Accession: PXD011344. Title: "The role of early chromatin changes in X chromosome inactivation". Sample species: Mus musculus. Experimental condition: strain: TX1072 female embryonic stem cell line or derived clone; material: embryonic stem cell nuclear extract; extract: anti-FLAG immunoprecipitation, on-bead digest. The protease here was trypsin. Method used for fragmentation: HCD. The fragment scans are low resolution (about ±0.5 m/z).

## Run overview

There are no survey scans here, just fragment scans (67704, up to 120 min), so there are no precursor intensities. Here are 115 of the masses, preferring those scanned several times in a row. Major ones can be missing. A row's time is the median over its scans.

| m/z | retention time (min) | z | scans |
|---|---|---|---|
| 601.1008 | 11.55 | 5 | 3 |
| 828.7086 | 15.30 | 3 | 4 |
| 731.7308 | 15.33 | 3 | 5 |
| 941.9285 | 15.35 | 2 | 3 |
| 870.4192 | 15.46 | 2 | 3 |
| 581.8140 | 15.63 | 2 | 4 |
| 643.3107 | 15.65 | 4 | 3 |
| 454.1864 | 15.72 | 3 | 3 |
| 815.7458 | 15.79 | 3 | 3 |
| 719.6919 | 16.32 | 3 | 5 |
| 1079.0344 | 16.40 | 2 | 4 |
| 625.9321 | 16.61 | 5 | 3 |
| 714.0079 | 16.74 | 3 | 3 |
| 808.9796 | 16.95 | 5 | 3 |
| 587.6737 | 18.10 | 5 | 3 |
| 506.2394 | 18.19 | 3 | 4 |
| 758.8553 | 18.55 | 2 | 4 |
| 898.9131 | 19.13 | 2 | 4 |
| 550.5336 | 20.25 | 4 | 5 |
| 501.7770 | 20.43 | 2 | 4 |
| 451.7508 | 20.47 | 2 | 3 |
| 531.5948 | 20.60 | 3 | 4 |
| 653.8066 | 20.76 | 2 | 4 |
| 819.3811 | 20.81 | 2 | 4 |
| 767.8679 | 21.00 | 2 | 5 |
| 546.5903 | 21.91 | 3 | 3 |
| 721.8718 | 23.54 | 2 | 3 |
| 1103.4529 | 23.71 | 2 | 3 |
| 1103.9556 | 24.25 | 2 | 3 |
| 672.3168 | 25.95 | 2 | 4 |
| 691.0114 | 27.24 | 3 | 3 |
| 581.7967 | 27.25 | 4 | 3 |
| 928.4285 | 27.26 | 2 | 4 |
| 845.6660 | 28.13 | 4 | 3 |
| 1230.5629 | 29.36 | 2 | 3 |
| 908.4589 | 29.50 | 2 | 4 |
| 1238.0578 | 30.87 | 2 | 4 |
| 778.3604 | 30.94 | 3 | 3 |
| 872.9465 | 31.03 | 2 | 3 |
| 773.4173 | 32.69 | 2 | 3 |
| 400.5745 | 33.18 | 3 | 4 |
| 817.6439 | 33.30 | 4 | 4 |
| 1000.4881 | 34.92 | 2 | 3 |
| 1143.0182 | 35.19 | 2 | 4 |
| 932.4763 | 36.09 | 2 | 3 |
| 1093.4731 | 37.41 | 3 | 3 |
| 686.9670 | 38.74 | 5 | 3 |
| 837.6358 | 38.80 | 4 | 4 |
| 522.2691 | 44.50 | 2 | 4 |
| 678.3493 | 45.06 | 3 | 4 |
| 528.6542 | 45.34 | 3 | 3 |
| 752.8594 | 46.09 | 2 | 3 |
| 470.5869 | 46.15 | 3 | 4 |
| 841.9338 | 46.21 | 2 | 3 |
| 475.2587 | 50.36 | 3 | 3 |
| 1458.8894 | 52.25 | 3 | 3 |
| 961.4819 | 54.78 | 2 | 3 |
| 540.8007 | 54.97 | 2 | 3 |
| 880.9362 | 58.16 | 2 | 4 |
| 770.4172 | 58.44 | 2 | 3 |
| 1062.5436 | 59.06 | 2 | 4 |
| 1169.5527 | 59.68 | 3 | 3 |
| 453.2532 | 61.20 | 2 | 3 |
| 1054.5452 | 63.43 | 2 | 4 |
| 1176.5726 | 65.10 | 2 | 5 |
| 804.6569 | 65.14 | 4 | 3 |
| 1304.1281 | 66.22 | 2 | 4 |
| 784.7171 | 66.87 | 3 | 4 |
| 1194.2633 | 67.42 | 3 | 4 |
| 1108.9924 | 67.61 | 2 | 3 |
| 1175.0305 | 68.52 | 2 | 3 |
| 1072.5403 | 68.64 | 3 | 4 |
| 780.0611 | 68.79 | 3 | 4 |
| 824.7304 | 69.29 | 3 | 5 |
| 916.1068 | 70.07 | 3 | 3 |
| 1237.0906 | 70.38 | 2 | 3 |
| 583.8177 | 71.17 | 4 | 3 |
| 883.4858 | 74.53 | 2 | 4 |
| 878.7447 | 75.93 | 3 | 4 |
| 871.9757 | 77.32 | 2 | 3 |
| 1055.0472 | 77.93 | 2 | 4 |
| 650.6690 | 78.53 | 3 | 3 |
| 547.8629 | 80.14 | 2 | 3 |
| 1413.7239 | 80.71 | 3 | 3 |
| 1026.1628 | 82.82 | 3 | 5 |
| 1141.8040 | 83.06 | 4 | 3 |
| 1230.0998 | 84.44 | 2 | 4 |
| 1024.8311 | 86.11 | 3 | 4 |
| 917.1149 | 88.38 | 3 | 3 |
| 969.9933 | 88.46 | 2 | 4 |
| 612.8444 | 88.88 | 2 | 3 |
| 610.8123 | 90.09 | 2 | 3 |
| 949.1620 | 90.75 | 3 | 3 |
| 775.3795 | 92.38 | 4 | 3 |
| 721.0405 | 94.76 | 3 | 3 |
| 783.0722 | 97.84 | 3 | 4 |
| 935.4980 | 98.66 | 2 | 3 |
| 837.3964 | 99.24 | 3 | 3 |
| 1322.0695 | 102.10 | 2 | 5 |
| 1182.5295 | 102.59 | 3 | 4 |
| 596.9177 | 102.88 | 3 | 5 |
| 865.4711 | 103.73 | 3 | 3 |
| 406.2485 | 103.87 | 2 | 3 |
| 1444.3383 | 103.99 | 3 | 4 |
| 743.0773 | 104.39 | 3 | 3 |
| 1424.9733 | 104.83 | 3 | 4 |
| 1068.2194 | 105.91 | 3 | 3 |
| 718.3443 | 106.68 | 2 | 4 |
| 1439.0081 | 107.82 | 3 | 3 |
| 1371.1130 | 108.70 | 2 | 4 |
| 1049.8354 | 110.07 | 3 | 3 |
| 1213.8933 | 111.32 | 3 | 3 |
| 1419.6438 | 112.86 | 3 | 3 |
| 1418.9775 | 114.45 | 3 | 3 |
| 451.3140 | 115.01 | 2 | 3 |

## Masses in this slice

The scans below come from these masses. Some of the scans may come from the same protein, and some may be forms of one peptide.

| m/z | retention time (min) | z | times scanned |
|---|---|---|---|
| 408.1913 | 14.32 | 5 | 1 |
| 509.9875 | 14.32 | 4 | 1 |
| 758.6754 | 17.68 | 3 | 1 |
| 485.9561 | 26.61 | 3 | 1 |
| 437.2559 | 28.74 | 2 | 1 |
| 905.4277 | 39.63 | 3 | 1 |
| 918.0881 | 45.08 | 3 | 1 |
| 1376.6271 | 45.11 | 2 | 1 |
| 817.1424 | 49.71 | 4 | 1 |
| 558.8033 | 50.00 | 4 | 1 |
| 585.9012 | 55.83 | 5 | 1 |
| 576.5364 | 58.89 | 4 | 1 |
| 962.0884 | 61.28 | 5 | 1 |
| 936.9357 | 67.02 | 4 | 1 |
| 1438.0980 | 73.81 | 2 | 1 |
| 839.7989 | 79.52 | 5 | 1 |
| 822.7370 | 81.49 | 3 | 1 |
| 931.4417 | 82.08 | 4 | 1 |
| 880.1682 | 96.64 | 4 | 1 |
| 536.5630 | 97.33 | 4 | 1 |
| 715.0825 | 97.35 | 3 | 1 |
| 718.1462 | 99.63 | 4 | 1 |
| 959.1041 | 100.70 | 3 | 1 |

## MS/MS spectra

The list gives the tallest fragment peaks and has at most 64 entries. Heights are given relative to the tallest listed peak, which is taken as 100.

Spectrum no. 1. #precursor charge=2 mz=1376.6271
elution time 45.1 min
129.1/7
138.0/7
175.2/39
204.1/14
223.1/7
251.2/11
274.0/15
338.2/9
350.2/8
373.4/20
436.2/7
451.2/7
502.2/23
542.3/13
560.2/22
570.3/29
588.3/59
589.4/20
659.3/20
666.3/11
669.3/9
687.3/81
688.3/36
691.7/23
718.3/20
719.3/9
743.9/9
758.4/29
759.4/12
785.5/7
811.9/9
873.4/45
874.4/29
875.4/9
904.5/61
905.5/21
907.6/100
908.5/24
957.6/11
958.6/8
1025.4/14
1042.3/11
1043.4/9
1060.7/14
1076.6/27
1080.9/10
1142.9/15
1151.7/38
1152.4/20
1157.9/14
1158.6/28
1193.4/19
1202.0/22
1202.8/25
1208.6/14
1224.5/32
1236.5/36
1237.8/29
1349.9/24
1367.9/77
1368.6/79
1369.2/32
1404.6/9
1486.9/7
Possible identities:
1. SYVTHVADSTNNNLGCGDSVSEEVVR (0.99)
Source protein: Probable helicase senataxin (Setx, A2AKX3)
Annotated peaks:
m/z 687.3: b6
m/z 1368.6: p-NH3++
m/z 1367.9: p-H2O++
m/z 904.5: y8
m/z 588.3: b5
m/z 873.4: b8
m/z 175.2: y1
m/z 1151.7: y22++
m/z 1236.5: y12
m/z 688.3: b6 isotope
m/z 758.4: b7
m/z 874.4: b8 isotope
m/z 570.3: b5-H2O
m/z 1158.6: b11-NH3
m/z 1076.6: y10
m/z 502.2: y4
m/z 560.2: a5
m/z 1202.0: y23++
m/z 905.5: y8 isotope
m/z 659.3: a6
m/z 718.3: y6
m/z 589.4: b5 isotope
m/z 373.4: y3
m/z 274.0: y2
m/z 759.4: b7 isotope
m/z 251.2: b2
m/z 719.3: y6 isotope
m/z 669.3: b6-H2O
m/z 350.2: b3
m/z 223.1: a2
m/z 451.2: b4

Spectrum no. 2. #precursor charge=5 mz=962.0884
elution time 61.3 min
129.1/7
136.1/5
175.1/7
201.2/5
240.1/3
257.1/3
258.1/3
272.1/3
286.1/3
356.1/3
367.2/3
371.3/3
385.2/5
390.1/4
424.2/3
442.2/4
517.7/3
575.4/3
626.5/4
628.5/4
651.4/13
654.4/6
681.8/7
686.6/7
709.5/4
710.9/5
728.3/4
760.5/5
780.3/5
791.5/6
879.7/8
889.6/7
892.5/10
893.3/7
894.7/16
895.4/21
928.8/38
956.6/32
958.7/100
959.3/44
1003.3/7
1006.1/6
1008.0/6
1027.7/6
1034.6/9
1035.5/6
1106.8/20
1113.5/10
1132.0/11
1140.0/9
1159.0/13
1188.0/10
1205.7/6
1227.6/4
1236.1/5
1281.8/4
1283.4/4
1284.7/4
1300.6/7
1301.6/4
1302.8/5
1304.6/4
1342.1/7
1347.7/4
Possible identities: no reliable match

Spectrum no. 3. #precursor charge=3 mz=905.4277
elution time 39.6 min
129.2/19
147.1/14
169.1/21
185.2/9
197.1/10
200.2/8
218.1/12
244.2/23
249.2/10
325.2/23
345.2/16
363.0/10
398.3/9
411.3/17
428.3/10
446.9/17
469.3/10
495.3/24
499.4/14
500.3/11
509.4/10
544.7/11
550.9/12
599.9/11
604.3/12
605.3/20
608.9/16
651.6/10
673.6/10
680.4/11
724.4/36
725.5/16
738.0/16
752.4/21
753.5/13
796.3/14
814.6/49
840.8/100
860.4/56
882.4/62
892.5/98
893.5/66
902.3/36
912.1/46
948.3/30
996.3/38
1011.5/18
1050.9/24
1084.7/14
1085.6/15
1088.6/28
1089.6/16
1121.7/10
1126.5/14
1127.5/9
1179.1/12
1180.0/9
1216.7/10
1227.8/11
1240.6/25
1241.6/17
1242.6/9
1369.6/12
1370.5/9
Possible identities:
1. SPGRAPGTPAPVQEENDSTAFMETPK (0.99)
Source protein: Proliferation marker protein Ki-67 (Mki67, E9PVX6)
Annotated peaks:
m/z 892.5: b10
m/z 893.5: b10 isotope
m/z 912.1: y16++
m/z 996.3: y18++
m/z 724.4: b8
m/z 1088.6: b12
m/z 1240.6: y11
m/z 495.3: b11++
m/z 244.2: y2
m/z 752.4: y6
m/z 605.3: y5
m/z 129.2: y1-H2O
m/z 1011.5: y9
m/z 446.9: b10++
m/z 411.3: b9++
m/z 1241.6: y11 isotope
m/z 1089.6: b12 isotope
m/z 345.2: y3
m/z 608.9: b13++
m/z 725.5: b8 isotope
m/z 738.0: b15++
m/z 147.1: y1
m/z 1126.5: y10
m/z 753.5: y6 isotope
m/z 1369.6: y12
m/z 544.7: b12++
m/z 599.9: b13-H2O++
m/z 673.6: b14++
m/z 1216.7: b13
m/z 469.3: b5
m/z 363.0: b8++
m/z 398.3: b4
m/z 1370.5: y12 isotope
m/z 185.2: b2
m/z 1127.5: y10 isotope

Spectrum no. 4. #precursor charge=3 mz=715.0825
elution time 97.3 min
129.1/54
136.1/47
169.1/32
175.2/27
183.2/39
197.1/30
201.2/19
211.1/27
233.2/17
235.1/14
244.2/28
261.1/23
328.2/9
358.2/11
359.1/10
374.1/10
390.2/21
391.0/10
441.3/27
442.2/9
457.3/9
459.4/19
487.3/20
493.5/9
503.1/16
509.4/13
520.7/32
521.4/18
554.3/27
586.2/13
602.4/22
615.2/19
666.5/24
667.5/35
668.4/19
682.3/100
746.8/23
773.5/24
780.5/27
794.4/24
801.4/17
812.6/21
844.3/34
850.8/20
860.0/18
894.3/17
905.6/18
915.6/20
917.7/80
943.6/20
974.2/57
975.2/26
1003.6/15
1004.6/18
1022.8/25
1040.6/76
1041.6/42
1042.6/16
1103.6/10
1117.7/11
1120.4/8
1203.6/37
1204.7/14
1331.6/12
Possible identities:
1. VPLFEILKYPYLLLHER (0.99)
Source protein: Probable helicase senataxin (Setx, A2AKX3)
Annotated peaks:
m/z 682.3: b11++ or y16+++
m/z 917.7: y14++
m/z 1040.6: y8
m/z 974.2: y15++
m/z 136.1: imm(Y)
m/z 1041.6: y8 isotope
m/z 1203.6: y9
m/z 667.5: y5
m/z 844.3: y13++
m/z 169.1: a2
m/z 520.7: y8++
m/z 197.1: b2
m/z 175.2: y1
m/z 554.3: y4
m/z 441.3: y3
m/z 780.5: y6
m/z 1022.8: y16++
m/z 666.5: y10++
m/z 602.4: y9++
m/z 812.6: b7
m/z 943.6: y7
m/z 668.4: y5 isotope
m/z 1204.7: y9 isotope
m/z 586.2: b5
m/z 1331.6: y10
m/z 1103.6: b9
m/z 457.3: b4
m/z 442.2: y3 isotope

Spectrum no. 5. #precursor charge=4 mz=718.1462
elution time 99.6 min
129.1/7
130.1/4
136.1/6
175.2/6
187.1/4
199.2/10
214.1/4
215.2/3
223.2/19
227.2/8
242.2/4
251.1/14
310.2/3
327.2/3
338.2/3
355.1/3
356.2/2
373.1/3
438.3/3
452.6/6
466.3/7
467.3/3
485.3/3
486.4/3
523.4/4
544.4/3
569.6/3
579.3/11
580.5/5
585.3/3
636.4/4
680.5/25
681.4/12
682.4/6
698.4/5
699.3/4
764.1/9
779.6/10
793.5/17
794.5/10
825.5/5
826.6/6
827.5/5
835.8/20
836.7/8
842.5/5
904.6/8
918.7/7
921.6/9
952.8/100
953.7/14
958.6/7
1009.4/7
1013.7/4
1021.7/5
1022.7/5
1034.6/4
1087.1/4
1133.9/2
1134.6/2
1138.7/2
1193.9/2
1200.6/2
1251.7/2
Possible identities:
1. LLEENVEQNMIGRLPVLQLTIQYR (0.99)
Source protein: Probable helicase senataxin (Setx, A2AKX3)
Annotated peaks:
m/z 680.5: y5
m/z 835.8: y14++
m/z 793.5: y6
m/z 579.3: y4
m/z 794.5: y6 isotope
m/z 199.2: a2
m/z 764.1: b13++
m/z 921.6: y7
m/z 227.2: b2
m/z 904.6: y7-NH3
m/z 466.3: y3
m/z 918.7: b16++
m/z 136.1: imm(Y)
m/z 175.2: y1
m/z 580.5: y4 isotope
m/z 698.4: b6
m/z 1034.6: y8
m/z 485.3: b4
m/z 1200.6: b10

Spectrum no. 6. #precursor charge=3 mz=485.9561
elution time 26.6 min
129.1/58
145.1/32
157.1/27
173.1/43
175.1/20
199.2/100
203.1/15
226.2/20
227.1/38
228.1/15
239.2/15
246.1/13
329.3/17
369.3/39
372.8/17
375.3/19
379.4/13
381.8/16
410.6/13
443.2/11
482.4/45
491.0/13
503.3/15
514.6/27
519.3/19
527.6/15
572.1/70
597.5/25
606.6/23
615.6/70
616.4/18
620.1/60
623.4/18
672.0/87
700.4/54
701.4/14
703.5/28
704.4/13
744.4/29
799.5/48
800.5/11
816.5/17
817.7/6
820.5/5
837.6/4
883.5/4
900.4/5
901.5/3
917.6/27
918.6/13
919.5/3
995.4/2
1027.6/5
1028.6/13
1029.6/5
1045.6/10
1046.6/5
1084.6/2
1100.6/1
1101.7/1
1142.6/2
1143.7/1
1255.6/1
Possible identities:
1. LISPQTLSIKNNK (0.99)
Source protein: Probable helicase senataxin (Setx, A2AKX3)
Annotated peaks:
m/z 199.2: a2
m/z 672.0: y12++
m/z 615.6: y11++
m/z 572.1: y10++
m/z 129.1: y1-H2O
m/z 227.1: b2
m/z 703.5: y6
m/z 917.6: y8
m/z 606.6: y11-H2O++
m/z 375.3: y3
m/z 616.4: y5
m/z 816.5: y7
m/z 381.8: y10+++
m/z 503.3: y4
m/z 918.6: y8 isotope
m/z 1028.6: y9-NH3
m/z 704.4: y6 isotope
m/z 410.6: y11+++
m/z 1045.6: y9
m/z 817.7: y7 isotope
m/z 1046.6: y9 isotope
m/z 1027.6: y9-H2O
m/z 1029.6: y9-NH3 isotope
m/z 1142.6: y10

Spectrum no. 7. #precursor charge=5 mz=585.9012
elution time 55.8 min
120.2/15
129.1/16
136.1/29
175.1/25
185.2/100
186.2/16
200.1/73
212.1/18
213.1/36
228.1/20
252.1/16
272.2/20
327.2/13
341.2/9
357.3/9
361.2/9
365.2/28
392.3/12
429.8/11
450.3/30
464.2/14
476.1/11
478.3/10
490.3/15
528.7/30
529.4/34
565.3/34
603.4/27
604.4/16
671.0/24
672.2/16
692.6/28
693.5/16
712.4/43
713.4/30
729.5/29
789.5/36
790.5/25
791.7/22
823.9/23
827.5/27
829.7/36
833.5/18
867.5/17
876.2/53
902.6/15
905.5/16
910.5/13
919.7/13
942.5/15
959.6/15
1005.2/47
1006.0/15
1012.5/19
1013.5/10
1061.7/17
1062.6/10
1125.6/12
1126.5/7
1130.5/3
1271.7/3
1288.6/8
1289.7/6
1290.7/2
Possible identities:
1. LVNIINHIGNSPNGGHYINDAFDFKR (0.99)
Source protein: Ubiquitin carboxyl-terminal hydrolase 26 (Usp26, Q99MX1)
Annotated peaks:
m/z 185.2: a2
m/z 876.2: y15++
m/z 1005.2: y18++
m/z 712.4: y5
m/z 829.7: y22+++
m/z 213.1: b2
m/z 565.3: y4
m/z 450.3: y3
m/z 136.1: imm(Y)
m/z 827.5: y14++
m/z 175.1: y1
m/z 1012.5: y8
m/z 1061.7: y19++
m/z 120.2: imm(F)
m/z 919.7: y16++
m/z 327.2: b3
m/z 910.5: y16-H2O++
m/z 392.3: y6++
m/z 1125.6: y9
m/z 1013.5: y8 isotope
m/z 1288.6: y10
m/z 1126.5: y9 isotope
m/z 1289.7: y10 isotope
m/z 1271.7: y10-NH3

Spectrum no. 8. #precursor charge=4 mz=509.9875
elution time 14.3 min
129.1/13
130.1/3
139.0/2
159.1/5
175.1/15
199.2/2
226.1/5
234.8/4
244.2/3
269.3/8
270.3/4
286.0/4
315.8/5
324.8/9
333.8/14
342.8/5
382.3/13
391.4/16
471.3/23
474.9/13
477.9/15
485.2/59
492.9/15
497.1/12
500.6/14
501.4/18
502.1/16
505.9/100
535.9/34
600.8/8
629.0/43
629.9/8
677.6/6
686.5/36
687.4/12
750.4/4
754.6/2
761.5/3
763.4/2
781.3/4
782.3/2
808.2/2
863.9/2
Possible identities:
1. ERHDKDWEQESERHR (0.99)
Source protein: PHD finger protein 3 (Phf3, B2RQG2)
Annotated peaks:
m/z 505.9: p-H2O++++
m/z 629.0: y9++
m/z 686.5: y10++
m/z 535.9: y8++
m/z 471.3: y7++
m/z 391.4: b6++
m/z 175.1: y1
m/z 500.6: y11+++
m/z 333.8: b5++
m/z 269.3: b2-NH3
m/z 342.8: y5++
m/z 159.1: imm(W)
m/z 286.0: b2
m/z 750.4: y11++
m/z 781.3: b6
m/z 234.8: y3++
m/z 782.3: b6 isotope

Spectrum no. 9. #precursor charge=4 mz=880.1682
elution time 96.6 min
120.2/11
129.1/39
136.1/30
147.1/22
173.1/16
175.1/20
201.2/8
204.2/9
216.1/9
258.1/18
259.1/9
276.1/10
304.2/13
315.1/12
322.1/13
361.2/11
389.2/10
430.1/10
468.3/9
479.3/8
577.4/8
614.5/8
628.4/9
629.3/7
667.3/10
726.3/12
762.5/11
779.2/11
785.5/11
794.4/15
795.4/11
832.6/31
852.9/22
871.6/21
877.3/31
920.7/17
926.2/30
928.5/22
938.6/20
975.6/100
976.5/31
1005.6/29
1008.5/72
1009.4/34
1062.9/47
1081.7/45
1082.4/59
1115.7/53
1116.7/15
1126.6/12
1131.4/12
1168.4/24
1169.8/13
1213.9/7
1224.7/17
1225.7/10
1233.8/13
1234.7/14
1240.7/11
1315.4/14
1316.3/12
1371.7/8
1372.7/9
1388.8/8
Possible identities:
1. SSTGYVFFYMHNDIFEELLAKETQSTSTSKG (0.99)
Source protein: Ubiquitin carboxyl-terminal hydrolase 26 (Usp26, Q99MX1)
Annotated peaks:
m/z 975.6: y25+++
m/z 1008.5: y26+++ or y10-NH3
m/z 1082.4: b18-H2O++ or b18-NH3++
m/z 1115.7: y29+++
m/z 1062.9: y27+++
m/z 1081.7: y28+++
m/z 877.3: y23+++
m/z 136.1: imm(Y)
m/z 926.2: y24+++
m/z 1168.4: y21++
m/z 147.1: a2
m/z 928.5: y17++
m/z 175.1: b2
m/z 258.1: b3-H2O
m/z 1224.7: y12
m/z 1315.4: y23++
m/z 1233.8: y22++
m/z 315.1: b4-H2O
m/z 120.2: imm(F)
m/z 779.2: y21+++
m/z 276.1: b3
m/z 1225.7: y12 isotope
m/z 667.3: y7
m/z 204.2: y2
m/z 577.4: y11++ or b6-H2O
m/z 479.3: y5
m/z 1388.8: y24++

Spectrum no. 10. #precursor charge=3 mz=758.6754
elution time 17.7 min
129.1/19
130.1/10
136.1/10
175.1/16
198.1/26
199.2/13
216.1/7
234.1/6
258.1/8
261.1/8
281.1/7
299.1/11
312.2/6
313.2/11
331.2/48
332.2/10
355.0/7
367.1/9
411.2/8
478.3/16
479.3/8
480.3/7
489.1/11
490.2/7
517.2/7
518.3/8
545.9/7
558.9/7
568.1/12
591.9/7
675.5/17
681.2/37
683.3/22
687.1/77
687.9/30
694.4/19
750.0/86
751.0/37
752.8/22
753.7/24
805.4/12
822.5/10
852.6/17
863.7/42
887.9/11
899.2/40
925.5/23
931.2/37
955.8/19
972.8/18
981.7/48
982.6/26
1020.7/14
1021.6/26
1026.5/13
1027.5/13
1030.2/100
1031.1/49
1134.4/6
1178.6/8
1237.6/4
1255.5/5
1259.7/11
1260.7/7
Possible identities:
1. GSAPTSSRFEGGNTCQSEFPSK (0.99)
Source protein: PHD finger protein 3 (Phf3, B2RQG2)
Annotated peaks:
m/z 1030.2: y19++
m/z 687.1: y19+++
m/z 981.7: y18++
m/z 331.2: y3
m/z 899.2: b18++
m/z 931.2: y17++
m/z 198.1: b3-H2O
m/z 925.5: y8
m/z 752.8: p-H2O+++
m/z 683.3: y13-H2O++
m/z 129.1: y1-H2O
m/z 694.4: y6
m/z 675.5: b14++
m/z 478.3: y4
m/z 1020.7: b10 or b20++
m/z 1026.5: y9
m/z 805.4: y7-NH3
m/z 568.1: b12++
m/z 887.9: y16++
m/z 313.2: b4
m/z 822.5: y7
m/z 558.9: b12-H2O++
m/z 216.1: b3
m/z 1134.4: b12
m/z 234.1: y2
m/z 1237.6: y12-NH3

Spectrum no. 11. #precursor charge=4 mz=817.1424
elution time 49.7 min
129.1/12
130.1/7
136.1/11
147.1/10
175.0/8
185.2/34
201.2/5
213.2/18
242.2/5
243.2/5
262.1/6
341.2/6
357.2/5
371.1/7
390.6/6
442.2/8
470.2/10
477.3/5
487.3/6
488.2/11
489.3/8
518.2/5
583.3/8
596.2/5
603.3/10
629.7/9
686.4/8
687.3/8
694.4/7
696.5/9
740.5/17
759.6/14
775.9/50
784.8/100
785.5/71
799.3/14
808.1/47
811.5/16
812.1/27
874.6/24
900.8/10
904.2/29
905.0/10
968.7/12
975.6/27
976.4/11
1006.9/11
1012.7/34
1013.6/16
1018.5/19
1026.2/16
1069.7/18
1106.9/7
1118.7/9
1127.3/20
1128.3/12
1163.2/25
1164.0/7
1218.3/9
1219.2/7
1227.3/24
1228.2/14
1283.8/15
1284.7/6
Possible identities:
1. IVQGSDVLEADSDEPDDHRVSEPLAISNEK as its M+1 isotope (0.80)
Source protein: Probable helicase senataxin (Setx, A2AKX3), if the peptide is right
Annotated peaks:
m/z 185.2: a2
m/z 904.2: y16++
m/z 975.6: y27+++
m/z 1227.3: y22++
m/z 1127.3: y20++ or b11
m/z 1069.7: y19++
m/z 213.2: b2
m/z 740.5: y13++
m/z 1026.2: y18++
m/z 1283.8: y23++
m/z 129.1: y1-H2O
m/z 968.7: y17++
m/z 147.1: y1
m/z 603.3: y16+++
m/z 583.3: b6-NH3
m/z 341.2: b3
m/z 477.3: y4

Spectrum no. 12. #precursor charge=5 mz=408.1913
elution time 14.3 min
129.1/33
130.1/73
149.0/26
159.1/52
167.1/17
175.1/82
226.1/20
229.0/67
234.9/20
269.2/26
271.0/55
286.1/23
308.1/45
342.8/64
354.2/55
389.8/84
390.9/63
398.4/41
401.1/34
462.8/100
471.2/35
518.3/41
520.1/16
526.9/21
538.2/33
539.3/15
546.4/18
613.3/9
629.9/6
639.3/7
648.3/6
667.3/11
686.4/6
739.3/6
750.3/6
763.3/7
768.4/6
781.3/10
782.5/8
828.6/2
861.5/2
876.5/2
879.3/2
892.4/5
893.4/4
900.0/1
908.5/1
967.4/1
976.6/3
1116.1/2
The same neutral mass as scan 8, at another charge and at about the same time. Recurring here: that scan's b2, b6, y1, y3++, y5++, y7++, y10++ and y11++.
Possible identities:
1. ERHDKDWEQESERHR (0.99)
Source protein: PHD finger protein 3 (Phf3, B2RQG2)
Annotated peaks:
m/z 175.1: y1
m/z 342.8: y5++
m/z 159.1: imm(W)
m/z 471.2: y7++
m/z 538.2: b4
m/z 269.2: b2-NH3
m/z 286.1: b2
m/z 526.9: y8-H2O++
m/z 234.9: y3++
m/z 520.1: b4-H2O
m/z 539.3: b4 isotope
m/z 667.3: y5-NH3
m/z 781.3: b6
m/z 763.3: b6-H2O
m/z 686.4: y10++
m/z 750.3: y11++
m/z 648.3: b5-H2O
m/z 967.4: b7

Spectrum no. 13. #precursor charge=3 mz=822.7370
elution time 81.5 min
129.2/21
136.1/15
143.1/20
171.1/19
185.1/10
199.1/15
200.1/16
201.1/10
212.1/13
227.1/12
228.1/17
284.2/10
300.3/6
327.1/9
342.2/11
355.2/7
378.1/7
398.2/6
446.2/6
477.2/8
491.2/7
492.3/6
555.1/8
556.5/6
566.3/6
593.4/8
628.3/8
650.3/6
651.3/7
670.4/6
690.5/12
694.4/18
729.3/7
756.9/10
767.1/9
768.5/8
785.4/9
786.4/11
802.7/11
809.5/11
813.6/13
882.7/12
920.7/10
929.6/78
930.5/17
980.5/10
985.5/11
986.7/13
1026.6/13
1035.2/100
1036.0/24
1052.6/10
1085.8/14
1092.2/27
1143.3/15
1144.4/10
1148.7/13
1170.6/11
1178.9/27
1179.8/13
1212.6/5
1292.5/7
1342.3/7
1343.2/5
Possible identities:
1. AVLNPNPMDFCTKDLLTTTSER (0.90)
Source protein: Probable helicase senataxin (Setx, A2AKX3)
Annotated peaks:
m/z 1035.2: y18++
m/z 929.6: y16++
m/z 1092.2: y19++
m/z 143.1: a2
m/z 171.1: b2
m/z 694.4: y6
m/z 1148.7: y20++
m/z 986.7: y17++
m/z 690.5: y18+++
m/z 809.5: a8
m/z 284.2: b3
m/z 920.7: y8 or y16-H2O++
m/z 477.2: b5-H2O
m/z 593.4: y5
m/z 398.2: b4

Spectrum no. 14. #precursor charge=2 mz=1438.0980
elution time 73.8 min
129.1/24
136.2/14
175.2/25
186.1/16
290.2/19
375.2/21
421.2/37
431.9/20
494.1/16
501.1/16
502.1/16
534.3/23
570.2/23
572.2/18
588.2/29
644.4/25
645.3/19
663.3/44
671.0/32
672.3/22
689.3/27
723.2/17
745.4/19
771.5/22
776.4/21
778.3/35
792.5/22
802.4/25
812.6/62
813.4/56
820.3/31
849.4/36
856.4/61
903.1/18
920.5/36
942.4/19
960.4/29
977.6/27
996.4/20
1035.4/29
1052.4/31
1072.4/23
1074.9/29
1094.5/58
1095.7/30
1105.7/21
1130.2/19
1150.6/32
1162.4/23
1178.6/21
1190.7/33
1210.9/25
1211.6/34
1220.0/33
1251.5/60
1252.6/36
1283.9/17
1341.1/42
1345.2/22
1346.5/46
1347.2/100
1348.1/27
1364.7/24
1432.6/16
Possible identities:
1. GSTSSWTMGTEESPSVTDDAADEIMDR (0.99)
Source protein: FH1/FH2 domain-containing protein 3 (Fhod3, Q76LL6)
Annotated peaks:
m/z 1251.5: y11
m/z 663.3: y5
m/z 421.2: y3
m/z 849.4: y7
m/z 1252.6: y11 isotope
m/z 920.5: y8
m/z 778.3: y6
m/z 1150.6: y10
m/z 820.3: b8-H2O
m/z 1035.4: y9
m/z 588.2: b6-H2O
m/z 689.3: b7-H2O
m/z 175.2: y1
m/z 534.3: y4
m/z 996.4: b10
m/z 290.2: y2

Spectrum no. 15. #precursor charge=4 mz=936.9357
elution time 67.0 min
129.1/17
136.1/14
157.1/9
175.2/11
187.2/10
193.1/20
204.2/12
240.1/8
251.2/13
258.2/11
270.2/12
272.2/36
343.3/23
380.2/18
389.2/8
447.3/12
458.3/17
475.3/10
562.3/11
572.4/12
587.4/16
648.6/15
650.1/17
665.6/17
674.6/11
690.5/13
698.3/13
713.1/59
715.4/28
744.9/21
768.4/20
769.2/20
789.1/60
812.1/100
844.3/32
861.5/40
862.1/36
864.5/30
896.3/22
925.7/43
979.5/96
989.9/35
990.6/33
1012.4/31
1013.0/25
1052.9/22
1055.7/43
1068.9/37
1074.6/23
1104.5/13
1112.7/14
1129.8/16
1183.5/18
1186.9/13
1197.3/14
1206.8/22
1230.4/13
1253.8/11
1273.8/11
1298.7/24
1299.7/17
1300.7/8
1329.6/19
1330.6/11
Possible identities:
1. GVIMSAHSLTDSSSDFMEQVSTSNEDVSLKDGSVGK (0.99)
Source protein: Probable helicase senataxin (Setx, A2AKX3)
Annotated peaks:
m/z 812.1: y16++
m/z 979.5: b10-H2O
m/z 925.7: y18++
m/z 1055.7: y20++
m/z 861.5: y17++
m/z 989.9: y19++
m/z 1012.4: b19++
m/z 896.3: b9
m/z 744.9: b15++
m/z 768.4: y15++
m/z 1329.6: y13-H2O
m/z 129.1: a2 or y1-H2O
m/z 1112.7: b11
m/z 690.5: y7
m/z 1104.5: y11
m/z 1186.9: y22++
m/z 447.3: y5
m/z 270.2: b3
m/z 204.2: y2
m/z 1330.6: y13-H2O isotope
m/z 562.3: y6
m/z 1273.8: y24++
m/z 674.6: y13++
m/z 157.1: b2

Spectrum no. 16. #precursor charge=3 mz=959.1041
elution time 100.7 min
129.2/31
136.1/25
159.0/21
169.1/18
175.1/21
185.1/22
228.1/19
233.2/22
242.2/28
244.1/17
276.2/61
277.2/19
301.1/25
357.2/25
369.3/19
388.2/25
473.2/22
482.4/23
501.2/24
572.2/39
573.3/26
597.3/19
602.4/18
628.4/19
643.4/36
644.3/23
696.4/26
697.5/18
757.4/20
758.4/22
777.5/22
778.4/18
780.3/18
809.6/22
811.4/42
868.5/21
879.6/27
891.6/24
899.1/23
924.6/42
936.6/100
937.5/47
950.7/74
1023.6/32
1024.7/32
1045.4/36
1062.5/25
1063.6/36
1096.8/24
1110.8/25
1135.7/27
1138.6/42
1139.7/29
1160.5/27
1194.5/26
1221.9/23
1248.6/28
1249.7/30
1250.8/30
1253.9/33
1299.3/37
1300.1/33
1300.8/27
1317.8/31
Possible identities:
1. IQDMDFTDLGEEDDIDVLDVDLGHR (0.99)
Source protein: FH1/FH2 domain-containing protein 3 (Fhod3, Q76LL6)
Annotated peaks:
m/z 1138.6: y10
m/z 811.4: y7
m/z 924.6: y8
m/z 1063.6: y19++
m/z 1253.9: b22++
m/z 1023.6: y9
m/z 1317.8: y23++
m/z 1139.7: y10 isotope
m/z 1248.6: b11-NH3
m/z 242.2: b2
m/z 1194.5: y21++
m/z 696.4: y6
m/z 1062.5: b9-NH3
m/z 357.2: b3
m/z 482.4: y4
m/z 899.1: y16++
m/z 185.1: y3++
m/z 175.1: y1
m/z 597.3: y5
m/z 369.3: y3

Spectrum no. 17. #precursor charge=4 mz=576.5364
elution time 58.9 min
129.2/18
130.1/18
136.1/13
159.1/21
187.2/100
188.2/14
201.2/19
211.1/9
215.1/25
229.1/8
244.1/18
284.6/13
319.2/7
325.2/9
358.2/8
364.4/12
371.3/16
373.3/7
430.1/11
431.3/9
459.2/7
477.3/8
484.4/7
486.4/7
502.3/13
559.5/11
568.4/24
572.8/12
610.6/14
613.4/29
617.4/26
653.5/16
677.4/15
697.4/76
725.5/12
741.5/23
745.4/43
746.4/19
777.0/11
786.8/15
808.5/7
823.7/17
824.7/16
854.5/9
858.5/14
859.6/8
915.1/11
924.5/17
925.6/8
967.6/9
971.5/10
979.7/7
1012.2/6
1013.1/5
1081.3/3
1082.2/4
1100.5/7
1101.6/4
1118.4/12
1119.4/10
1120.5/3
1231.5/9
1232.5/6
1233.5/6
Possible identities:
1. TLMENQHWYELIQDAQKR (0.99)
Source protein: Probable helicase senataxin (Setx, A2AKX3)
Annotated peaks:
m/z 187.2: a2
m/z 697.4: y16+++
m/z 745.4: y6
m/z 617.4: y5
m/z 215.1: b2
m/z 159.1: imm(W)
m/z 746.4: y6 isotope
m/z 653.5: y15+++
m/z 858.5: y7
m/z 610.6: y14+++
m/z 502.3: y4
m/z 136.1: imm(Y)
m/z 725.5: y11++
m/z 430.1: y7++
m/z 915.1: y14++
m/z 971.5: y8
m/z 854.5: b7
m/z 859.6: y7 isotope
m/z 373.3: y6++
m/z 979.7: y15++
m/z 486.4: y8++
m/z 1100.5: y9

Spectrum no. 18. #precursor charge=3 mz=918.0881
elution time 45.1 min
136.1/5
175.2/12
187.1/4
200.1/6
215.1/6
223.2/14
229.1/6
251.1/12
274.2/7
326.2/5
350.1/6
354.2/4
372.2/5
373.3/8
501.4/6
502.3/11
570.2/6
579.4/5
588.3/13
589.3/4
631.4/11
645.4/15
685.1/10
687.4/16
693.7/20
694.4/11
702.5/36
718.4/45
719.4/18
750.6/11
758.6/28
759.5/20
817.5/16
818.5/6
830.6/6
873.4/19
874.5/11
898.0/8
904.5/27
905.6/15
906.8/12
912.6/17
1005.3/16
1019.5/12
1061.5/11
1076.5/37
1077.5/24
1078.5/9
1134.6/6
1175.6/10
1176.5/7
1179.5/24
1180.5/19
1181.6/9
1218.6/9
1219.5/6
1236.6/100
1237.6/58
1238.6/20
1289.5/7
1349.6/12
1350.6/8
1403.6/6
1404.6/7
Same neutral mass as scan 1, in a different charge state and at about the same time. Recurring here: scan 1's y1, y2, y3, y4, y6, y8, y10 and y12.
Possible identities:
1. SYVTHVADSTNNNLGCGDSVSEEVVR (0.99)
Source protein: Probable helicase senataxin (Setx, A2AKX3)
Annotated peaks:
m/z 1236.6: y12
m/z 1237.6: y12 isotope
m/z 718.4: y6
m/z 1076.5: y10
m/z 702.5: b13++
m/z 904.5: y8
m/z 1179.5: y11
m/z 1077.5: y10 isotope
m/z 1180.5: y11 isotope
m/z 873.4: b8
m/z 719.4: y6 isotope
m/z 817.5: y7
m/z 687.4: b6
m/z 645.4: b12++
m/z 905.6: y8 isotope
m/z 223.2: a2
m/z 588.3: b5
m/z 1019.5: y9
m/z 1349.6: y13
m/z 251.1: b2
m/z 175.2: y1
m/z 1061.5: b10
m/z 631.4: y5
m/z 502.3: y4
m/z 874.5: b8 isotope
m/z 1175.6: b11
m/z 1218.6: y12-H2O
m/z 1350.6: y13 isotope
m/z 373.3: y3
m/z 274.2: y2
m/z 1176.5: b11 isotope
m/z 350.1: b3
m/z 570.2: b5-H2O
m/z 1403.6: b13
m/z 818.5: y7 isotope
m/z 136.1: imm(Y)
m/z 589.3: b5 isotope
m/z 187.1: y3++

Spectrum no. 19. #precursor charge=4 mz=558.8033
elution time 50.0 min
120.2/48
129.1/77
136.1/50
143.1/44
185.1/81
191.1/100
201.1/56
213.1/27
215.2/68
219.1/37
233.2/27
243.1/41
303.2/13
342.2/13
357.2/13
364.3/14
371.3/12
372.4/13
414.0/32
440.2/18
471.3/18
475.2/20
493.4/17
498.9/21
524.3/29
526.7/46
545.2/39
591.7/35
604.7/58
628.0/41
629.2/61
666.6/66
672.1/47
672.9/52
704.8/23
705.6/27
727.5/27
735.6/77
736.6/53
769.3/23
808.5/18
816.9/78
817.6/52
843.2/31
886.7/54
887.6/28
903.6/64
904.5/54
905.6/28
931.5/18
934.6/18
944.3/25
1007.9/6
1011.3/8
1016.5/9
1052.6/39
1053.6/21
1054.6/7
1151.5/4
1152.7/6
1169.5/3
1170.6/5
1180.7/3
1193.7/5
Possible identities:
1. AFELSYLEKVPEVKDTVHK (0.99)
Source protein: FH1/FH2 domain-containing protein 3 (Fhod3, Q76LL6)
Annotated peaks:
m/z 191.1: a2
m/z 129.1: y1-H2O
m/z 629.2: y16+++
m/z 201.1: b2-H2O
m/z 886.7: y15++
m/z 817.6: b14++
m/z 136.1: imm(Y)
m/z 120.2: imm(F)
m/z 672.1: y17+++
m/z 526.7: y9++
m/z 1052.6: y9
m/z 219.1: b2
m/z 591.7: y15+++
m/z 414.0: y7++
m/z 843.2: y14++
m/z 727.5: y6
m/z 704.8: y12++
m/z 1053.6: y9 isotope
m/z 808.5: b14-H2O++ or y7-H2O
m/z 364.3: y6++
m/z 1007.9: y17++
m/z 1152.7: a10
m/z 1151.5: y10
m/z 1180.7: b10

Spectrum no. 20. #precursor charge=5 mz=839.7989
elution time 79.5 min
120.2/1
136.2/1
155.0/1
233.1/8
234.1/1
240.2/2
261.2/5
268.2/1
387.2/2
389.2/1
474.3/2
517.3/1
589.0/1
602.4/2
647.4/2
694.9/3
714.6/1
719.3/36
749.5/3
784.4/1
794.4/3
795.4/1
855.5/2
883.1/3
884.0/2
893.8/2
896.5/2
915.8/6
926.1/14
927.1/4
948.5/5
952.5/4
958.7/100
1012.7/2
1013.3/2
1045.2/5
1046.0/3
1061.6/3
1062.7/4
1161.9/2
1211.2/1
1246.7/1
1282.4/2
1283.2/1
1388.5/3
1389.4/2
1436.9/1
Possible identities:
1. LFQEEFPGIPYPPDAAVECHRGECQSEGVLFFQGNRK (0.90)
Source protein: Hemopexin (Hpx, Q91X72)
Annotated peaks:
m/z 958.7: y26+++
m/z 926.1: y25+++
m/z 233.1: a2
m/z 948.5: b8
m/z 261.2: b2
m/z 1061.6: b9
m/z 794.4: b6
m/z 749.5: y6
m/z 896.5: y7
m/z 647.4: b5
m/z 1013.3: y27+++
m/z 602.4: y5
m/z 474.3: y4
m/z 795.4: b6 isotope
m/z 389.2: b3

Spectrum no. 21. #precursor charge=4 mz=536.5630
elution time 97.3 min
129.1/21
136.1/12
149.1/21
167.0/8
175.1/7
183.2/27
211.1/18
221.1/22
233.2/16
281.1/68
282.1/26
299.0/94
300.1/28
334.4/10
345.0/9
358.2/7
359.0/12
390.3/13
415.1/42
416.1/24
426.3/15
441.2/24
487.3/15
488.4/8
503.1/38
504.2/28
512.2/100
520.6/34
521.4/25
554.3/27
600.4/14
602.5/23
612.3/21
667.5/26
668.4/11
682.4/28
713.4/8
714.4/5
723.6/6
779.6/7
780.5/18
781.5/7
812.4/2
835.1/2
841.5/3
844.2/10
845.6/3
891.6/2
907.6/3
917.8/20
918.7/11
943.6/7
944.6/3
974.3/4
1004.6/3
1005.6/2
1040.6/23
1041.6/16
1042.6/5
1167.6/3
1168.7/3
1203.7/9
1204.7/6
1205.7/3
The same neutral mass as scan 4, at another charge and at about the same time. Recurring here: scan 4's y6, y7, y8, y9, y9++, y13++, y14++ and y15++.
Possible identities:
1. VPLFEILKYPYLLLHER (0.99)
Source protein: Probable helicase senataxin (Setx, A2AKX3)
Annotated peaks:
m/z 682.4: b11++ or y16+++
m/z 554.3: y4
m/z 667.5: y5
m/z 441.2: y3
m/z 1040.6: y8
m/z 602.5: y9++
m/z 221.1: y3++
m/z 612.3: y14+++
m/z 917.8: y14++
m/z 780.5: y6
m/z 1041.6: y8 isotope
m/z 136.1: imm(Y)
m/z 668.4: y5 isotope
m/z 334.4: y5++
m/z 844.2: y13++
m/z 1203.7: y9
m/z 781.5: y6 isotope
m/z 175.1: y1
m/z 943.6: y7
m/z 779.6: y12++
m/z 1204.7: y9 isotope
m/z 974.3: y15++
m/z 944.6: y7 isotope
m/z 812.4: b7
m/z 835.1: y13-H2O++

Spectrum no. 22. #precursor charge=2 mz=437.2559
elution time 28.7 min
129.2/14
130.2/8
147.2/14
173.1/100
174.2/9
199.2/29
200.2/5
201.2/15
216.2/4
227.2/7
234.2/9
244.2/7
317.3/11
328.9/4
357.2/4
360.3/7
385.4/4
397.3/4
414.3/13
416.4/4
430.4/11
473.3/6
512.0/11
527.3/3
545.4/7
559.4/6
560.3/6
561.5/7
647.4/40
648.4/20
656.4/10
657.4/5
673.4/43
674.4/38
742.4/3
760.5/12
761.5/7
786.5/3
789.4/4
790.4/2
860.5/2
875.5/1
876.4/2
Possible identities:
1. SLNELGIK (0.60)
2. LSQDLAVK (0.30)
Source protein: Protein cordon-bleu (Cobl, Q5NBX1), if the peptide is right
Annotated peaks for the first candidate:
m/z 173.1: a2
m/z 673.4: y6
m/z 201.2: b2
m/z 129.2: y1-H2O
m/z 147.2: y1
m/z 317.3: y3
m/z 430.4: y4
m/z 656.4: y6-NH3
m/z 559.4: y5
m/z 657.4: y6-NH3 isotope
m/z 786.5: y7

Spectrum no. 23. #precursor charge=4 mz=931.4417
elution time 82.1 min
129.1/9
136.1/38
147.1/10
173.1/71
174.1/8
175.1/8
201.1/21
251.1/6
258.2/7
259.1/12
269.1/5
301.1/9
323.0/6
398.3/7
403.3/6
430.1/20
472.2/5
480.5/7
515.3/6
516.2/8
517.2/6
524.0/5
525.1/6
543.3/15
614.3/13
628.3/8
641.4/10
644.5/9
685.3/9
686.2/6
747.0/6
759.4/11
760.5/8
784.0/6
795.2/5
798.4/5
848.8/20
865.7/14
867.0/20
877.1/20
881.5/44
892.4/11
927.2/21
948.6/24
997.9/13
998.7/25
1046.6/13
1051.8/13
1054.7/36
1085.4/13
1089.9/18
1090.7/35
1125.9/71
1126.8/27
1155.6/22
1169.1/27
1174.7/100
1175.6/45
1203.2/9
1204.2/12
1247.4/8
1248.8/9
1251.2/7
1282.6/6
Possible identities:
1. SLGPNTCSSN(+0.98)GSSLYFIHGPNLYCYSSIDKLNAAK (0.35)
2. SLGPNTCSSNGSSLYFIHGPN(+0.98)LYCYSSIDKLNAAK (0.35)
3. SLGPN(+0.98)TCSSNGSSLYFIHGPNLYCYSSIDKLNAAK (0.05)
Source protein: Hemopexin (Hpx, Q91X72), if the peptide is right
Annotated peaks for the first candidate:
m/z 173.1: a2
m/z 136.1: imm(Y)
m/z 201.1: b2
m/z 927.2: p-H2O++++
m/z 865.7: b17++
m/z 1046.6: y10
m/z 997.9: y18++
m/z 759.4: y7
m/z 147.1: y1
m/z 129.1: y1-H2O
m/z 644.5: y6
m/z 1248.8: b24-H2O++
m/z 516.2: y5
m/z 258.2: b3
m/z 480.5: y9++
m/z 323.0: y6++
m/z 403.3: y4
m/z 795.2: y14++
m/z 524.0: y10++

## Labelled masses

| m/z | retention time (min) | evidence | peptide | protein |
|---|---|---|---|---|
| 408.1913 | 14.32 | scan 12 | ERHDKDWEQESERHR | Phf3 |
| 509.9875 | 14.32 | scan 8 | ERHDKDWEQESERHR | Phf3 |
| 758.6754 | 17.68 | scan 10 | GSAPTSSRFEGGNTCQSEFPSK | Phf3 |
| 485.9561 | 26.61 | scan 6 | LISPQTLSIKNNK | Setx |
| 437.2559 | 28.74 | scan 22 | SLNELGIK (uncertain) | Cobl, if the peptide is right |
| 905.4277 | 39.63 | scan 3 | SPGRAPGTPAPVQEENDSTAFMETPK | Mki67 |
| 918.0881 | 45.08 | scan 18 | SYVTHVADSTNNNLGCGDSVSEEVVR | Setx |
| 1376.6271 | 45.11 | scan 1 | SYVTHVADSTNNNLGCGDSVSEEVVR | Setx |
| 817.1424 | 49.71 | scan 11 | IVQGSDVLEADSDEPDDHRVSEPLAISNEK as its M+1 isotope (uncertain) | Setx, if the peptide is right |
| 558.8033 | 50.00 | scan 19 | AFELSYLEKVPEVKDTVHK | Fhod3 |
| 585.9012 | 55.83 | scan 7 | LVNIINHIGNSPNGGHYINDAFDFKR | Usp26 |
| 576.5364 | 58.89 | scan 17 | TLMENQHWYELIQDAQKR | Setx |
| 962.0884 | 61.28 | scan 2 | unknown | - |
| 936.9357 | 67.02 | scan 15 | GVIMSAHSLTDSSSDFMEQVSTSNEDVSLKDGSVGK | Setx |
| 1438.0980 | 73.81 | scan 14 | GSTSSWTMGTEESPSVTDDAADEIMDR | Fhod3 |
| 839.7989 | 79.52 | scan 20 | LFQEEFPGIPYPPDAAVECHRGECQSEGVLFFQGNRK | Hpx |
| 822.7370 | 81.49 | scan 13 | AVLNPNPMDFCTKDLLTTTSER | Setx |
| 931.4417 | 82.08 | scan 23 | SLGPNTCSSN(+0.98)GSSLYFIHGPNLYCYSSIDKLNAAK (only a guess) | Hpx, if the peptide is right |
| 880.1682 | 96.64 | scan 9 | SSTGYVFFYMHNDIFEELLAKETQSTSTSKG | Usp26 |
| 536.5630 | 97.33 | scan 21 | VPLFEILKYPYLLLHER | Setx |
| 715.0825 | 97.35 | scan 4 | VPLFEILKYPYLLLHER | Setx |
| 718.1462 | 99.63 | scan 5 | LLEENVEQNMIGRLPVLQLTIQYR | Setx |
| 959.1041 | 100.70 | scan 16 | IQDMDFTDLGEEDDIDVLDVDLGHR | Fhod3 |

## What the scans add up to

- Scans 1, 4, 5, 6, 13, 15, 17, 18 and 21: 7 peptides of Probable helicase senataxin (Setx, A2AKX3). These scans cover residues 112-128, 736-771, 1097-1122, 1316-1328, 1881-1902, 2212-2235 and 2403-2420 of its 2646 residues. Scan 11 may belong here too.
- Scans 7 and 9: 2 peptides of Ubiquitin carboxyl-terminal hydrolase 26 (Usp26, Q99MX1). These scans cover residues 756-781 and 805-835 of its 835 residues.
- Scans 8, 10 and 12: 2 peptides of PHD finger protein 3 (Phf3, B2RQG2). These scans cover residues 1741-1762 and 1917-1931 of its 2025 residues.
- Scans 14, 16 and 19: 3 peptides of FH1/FH2 domain-containing protein 3 (Fhod3, Q76LL6). These scans cover residues 958-982, 1260-1278 and 1498-1524 of its 1578 residues.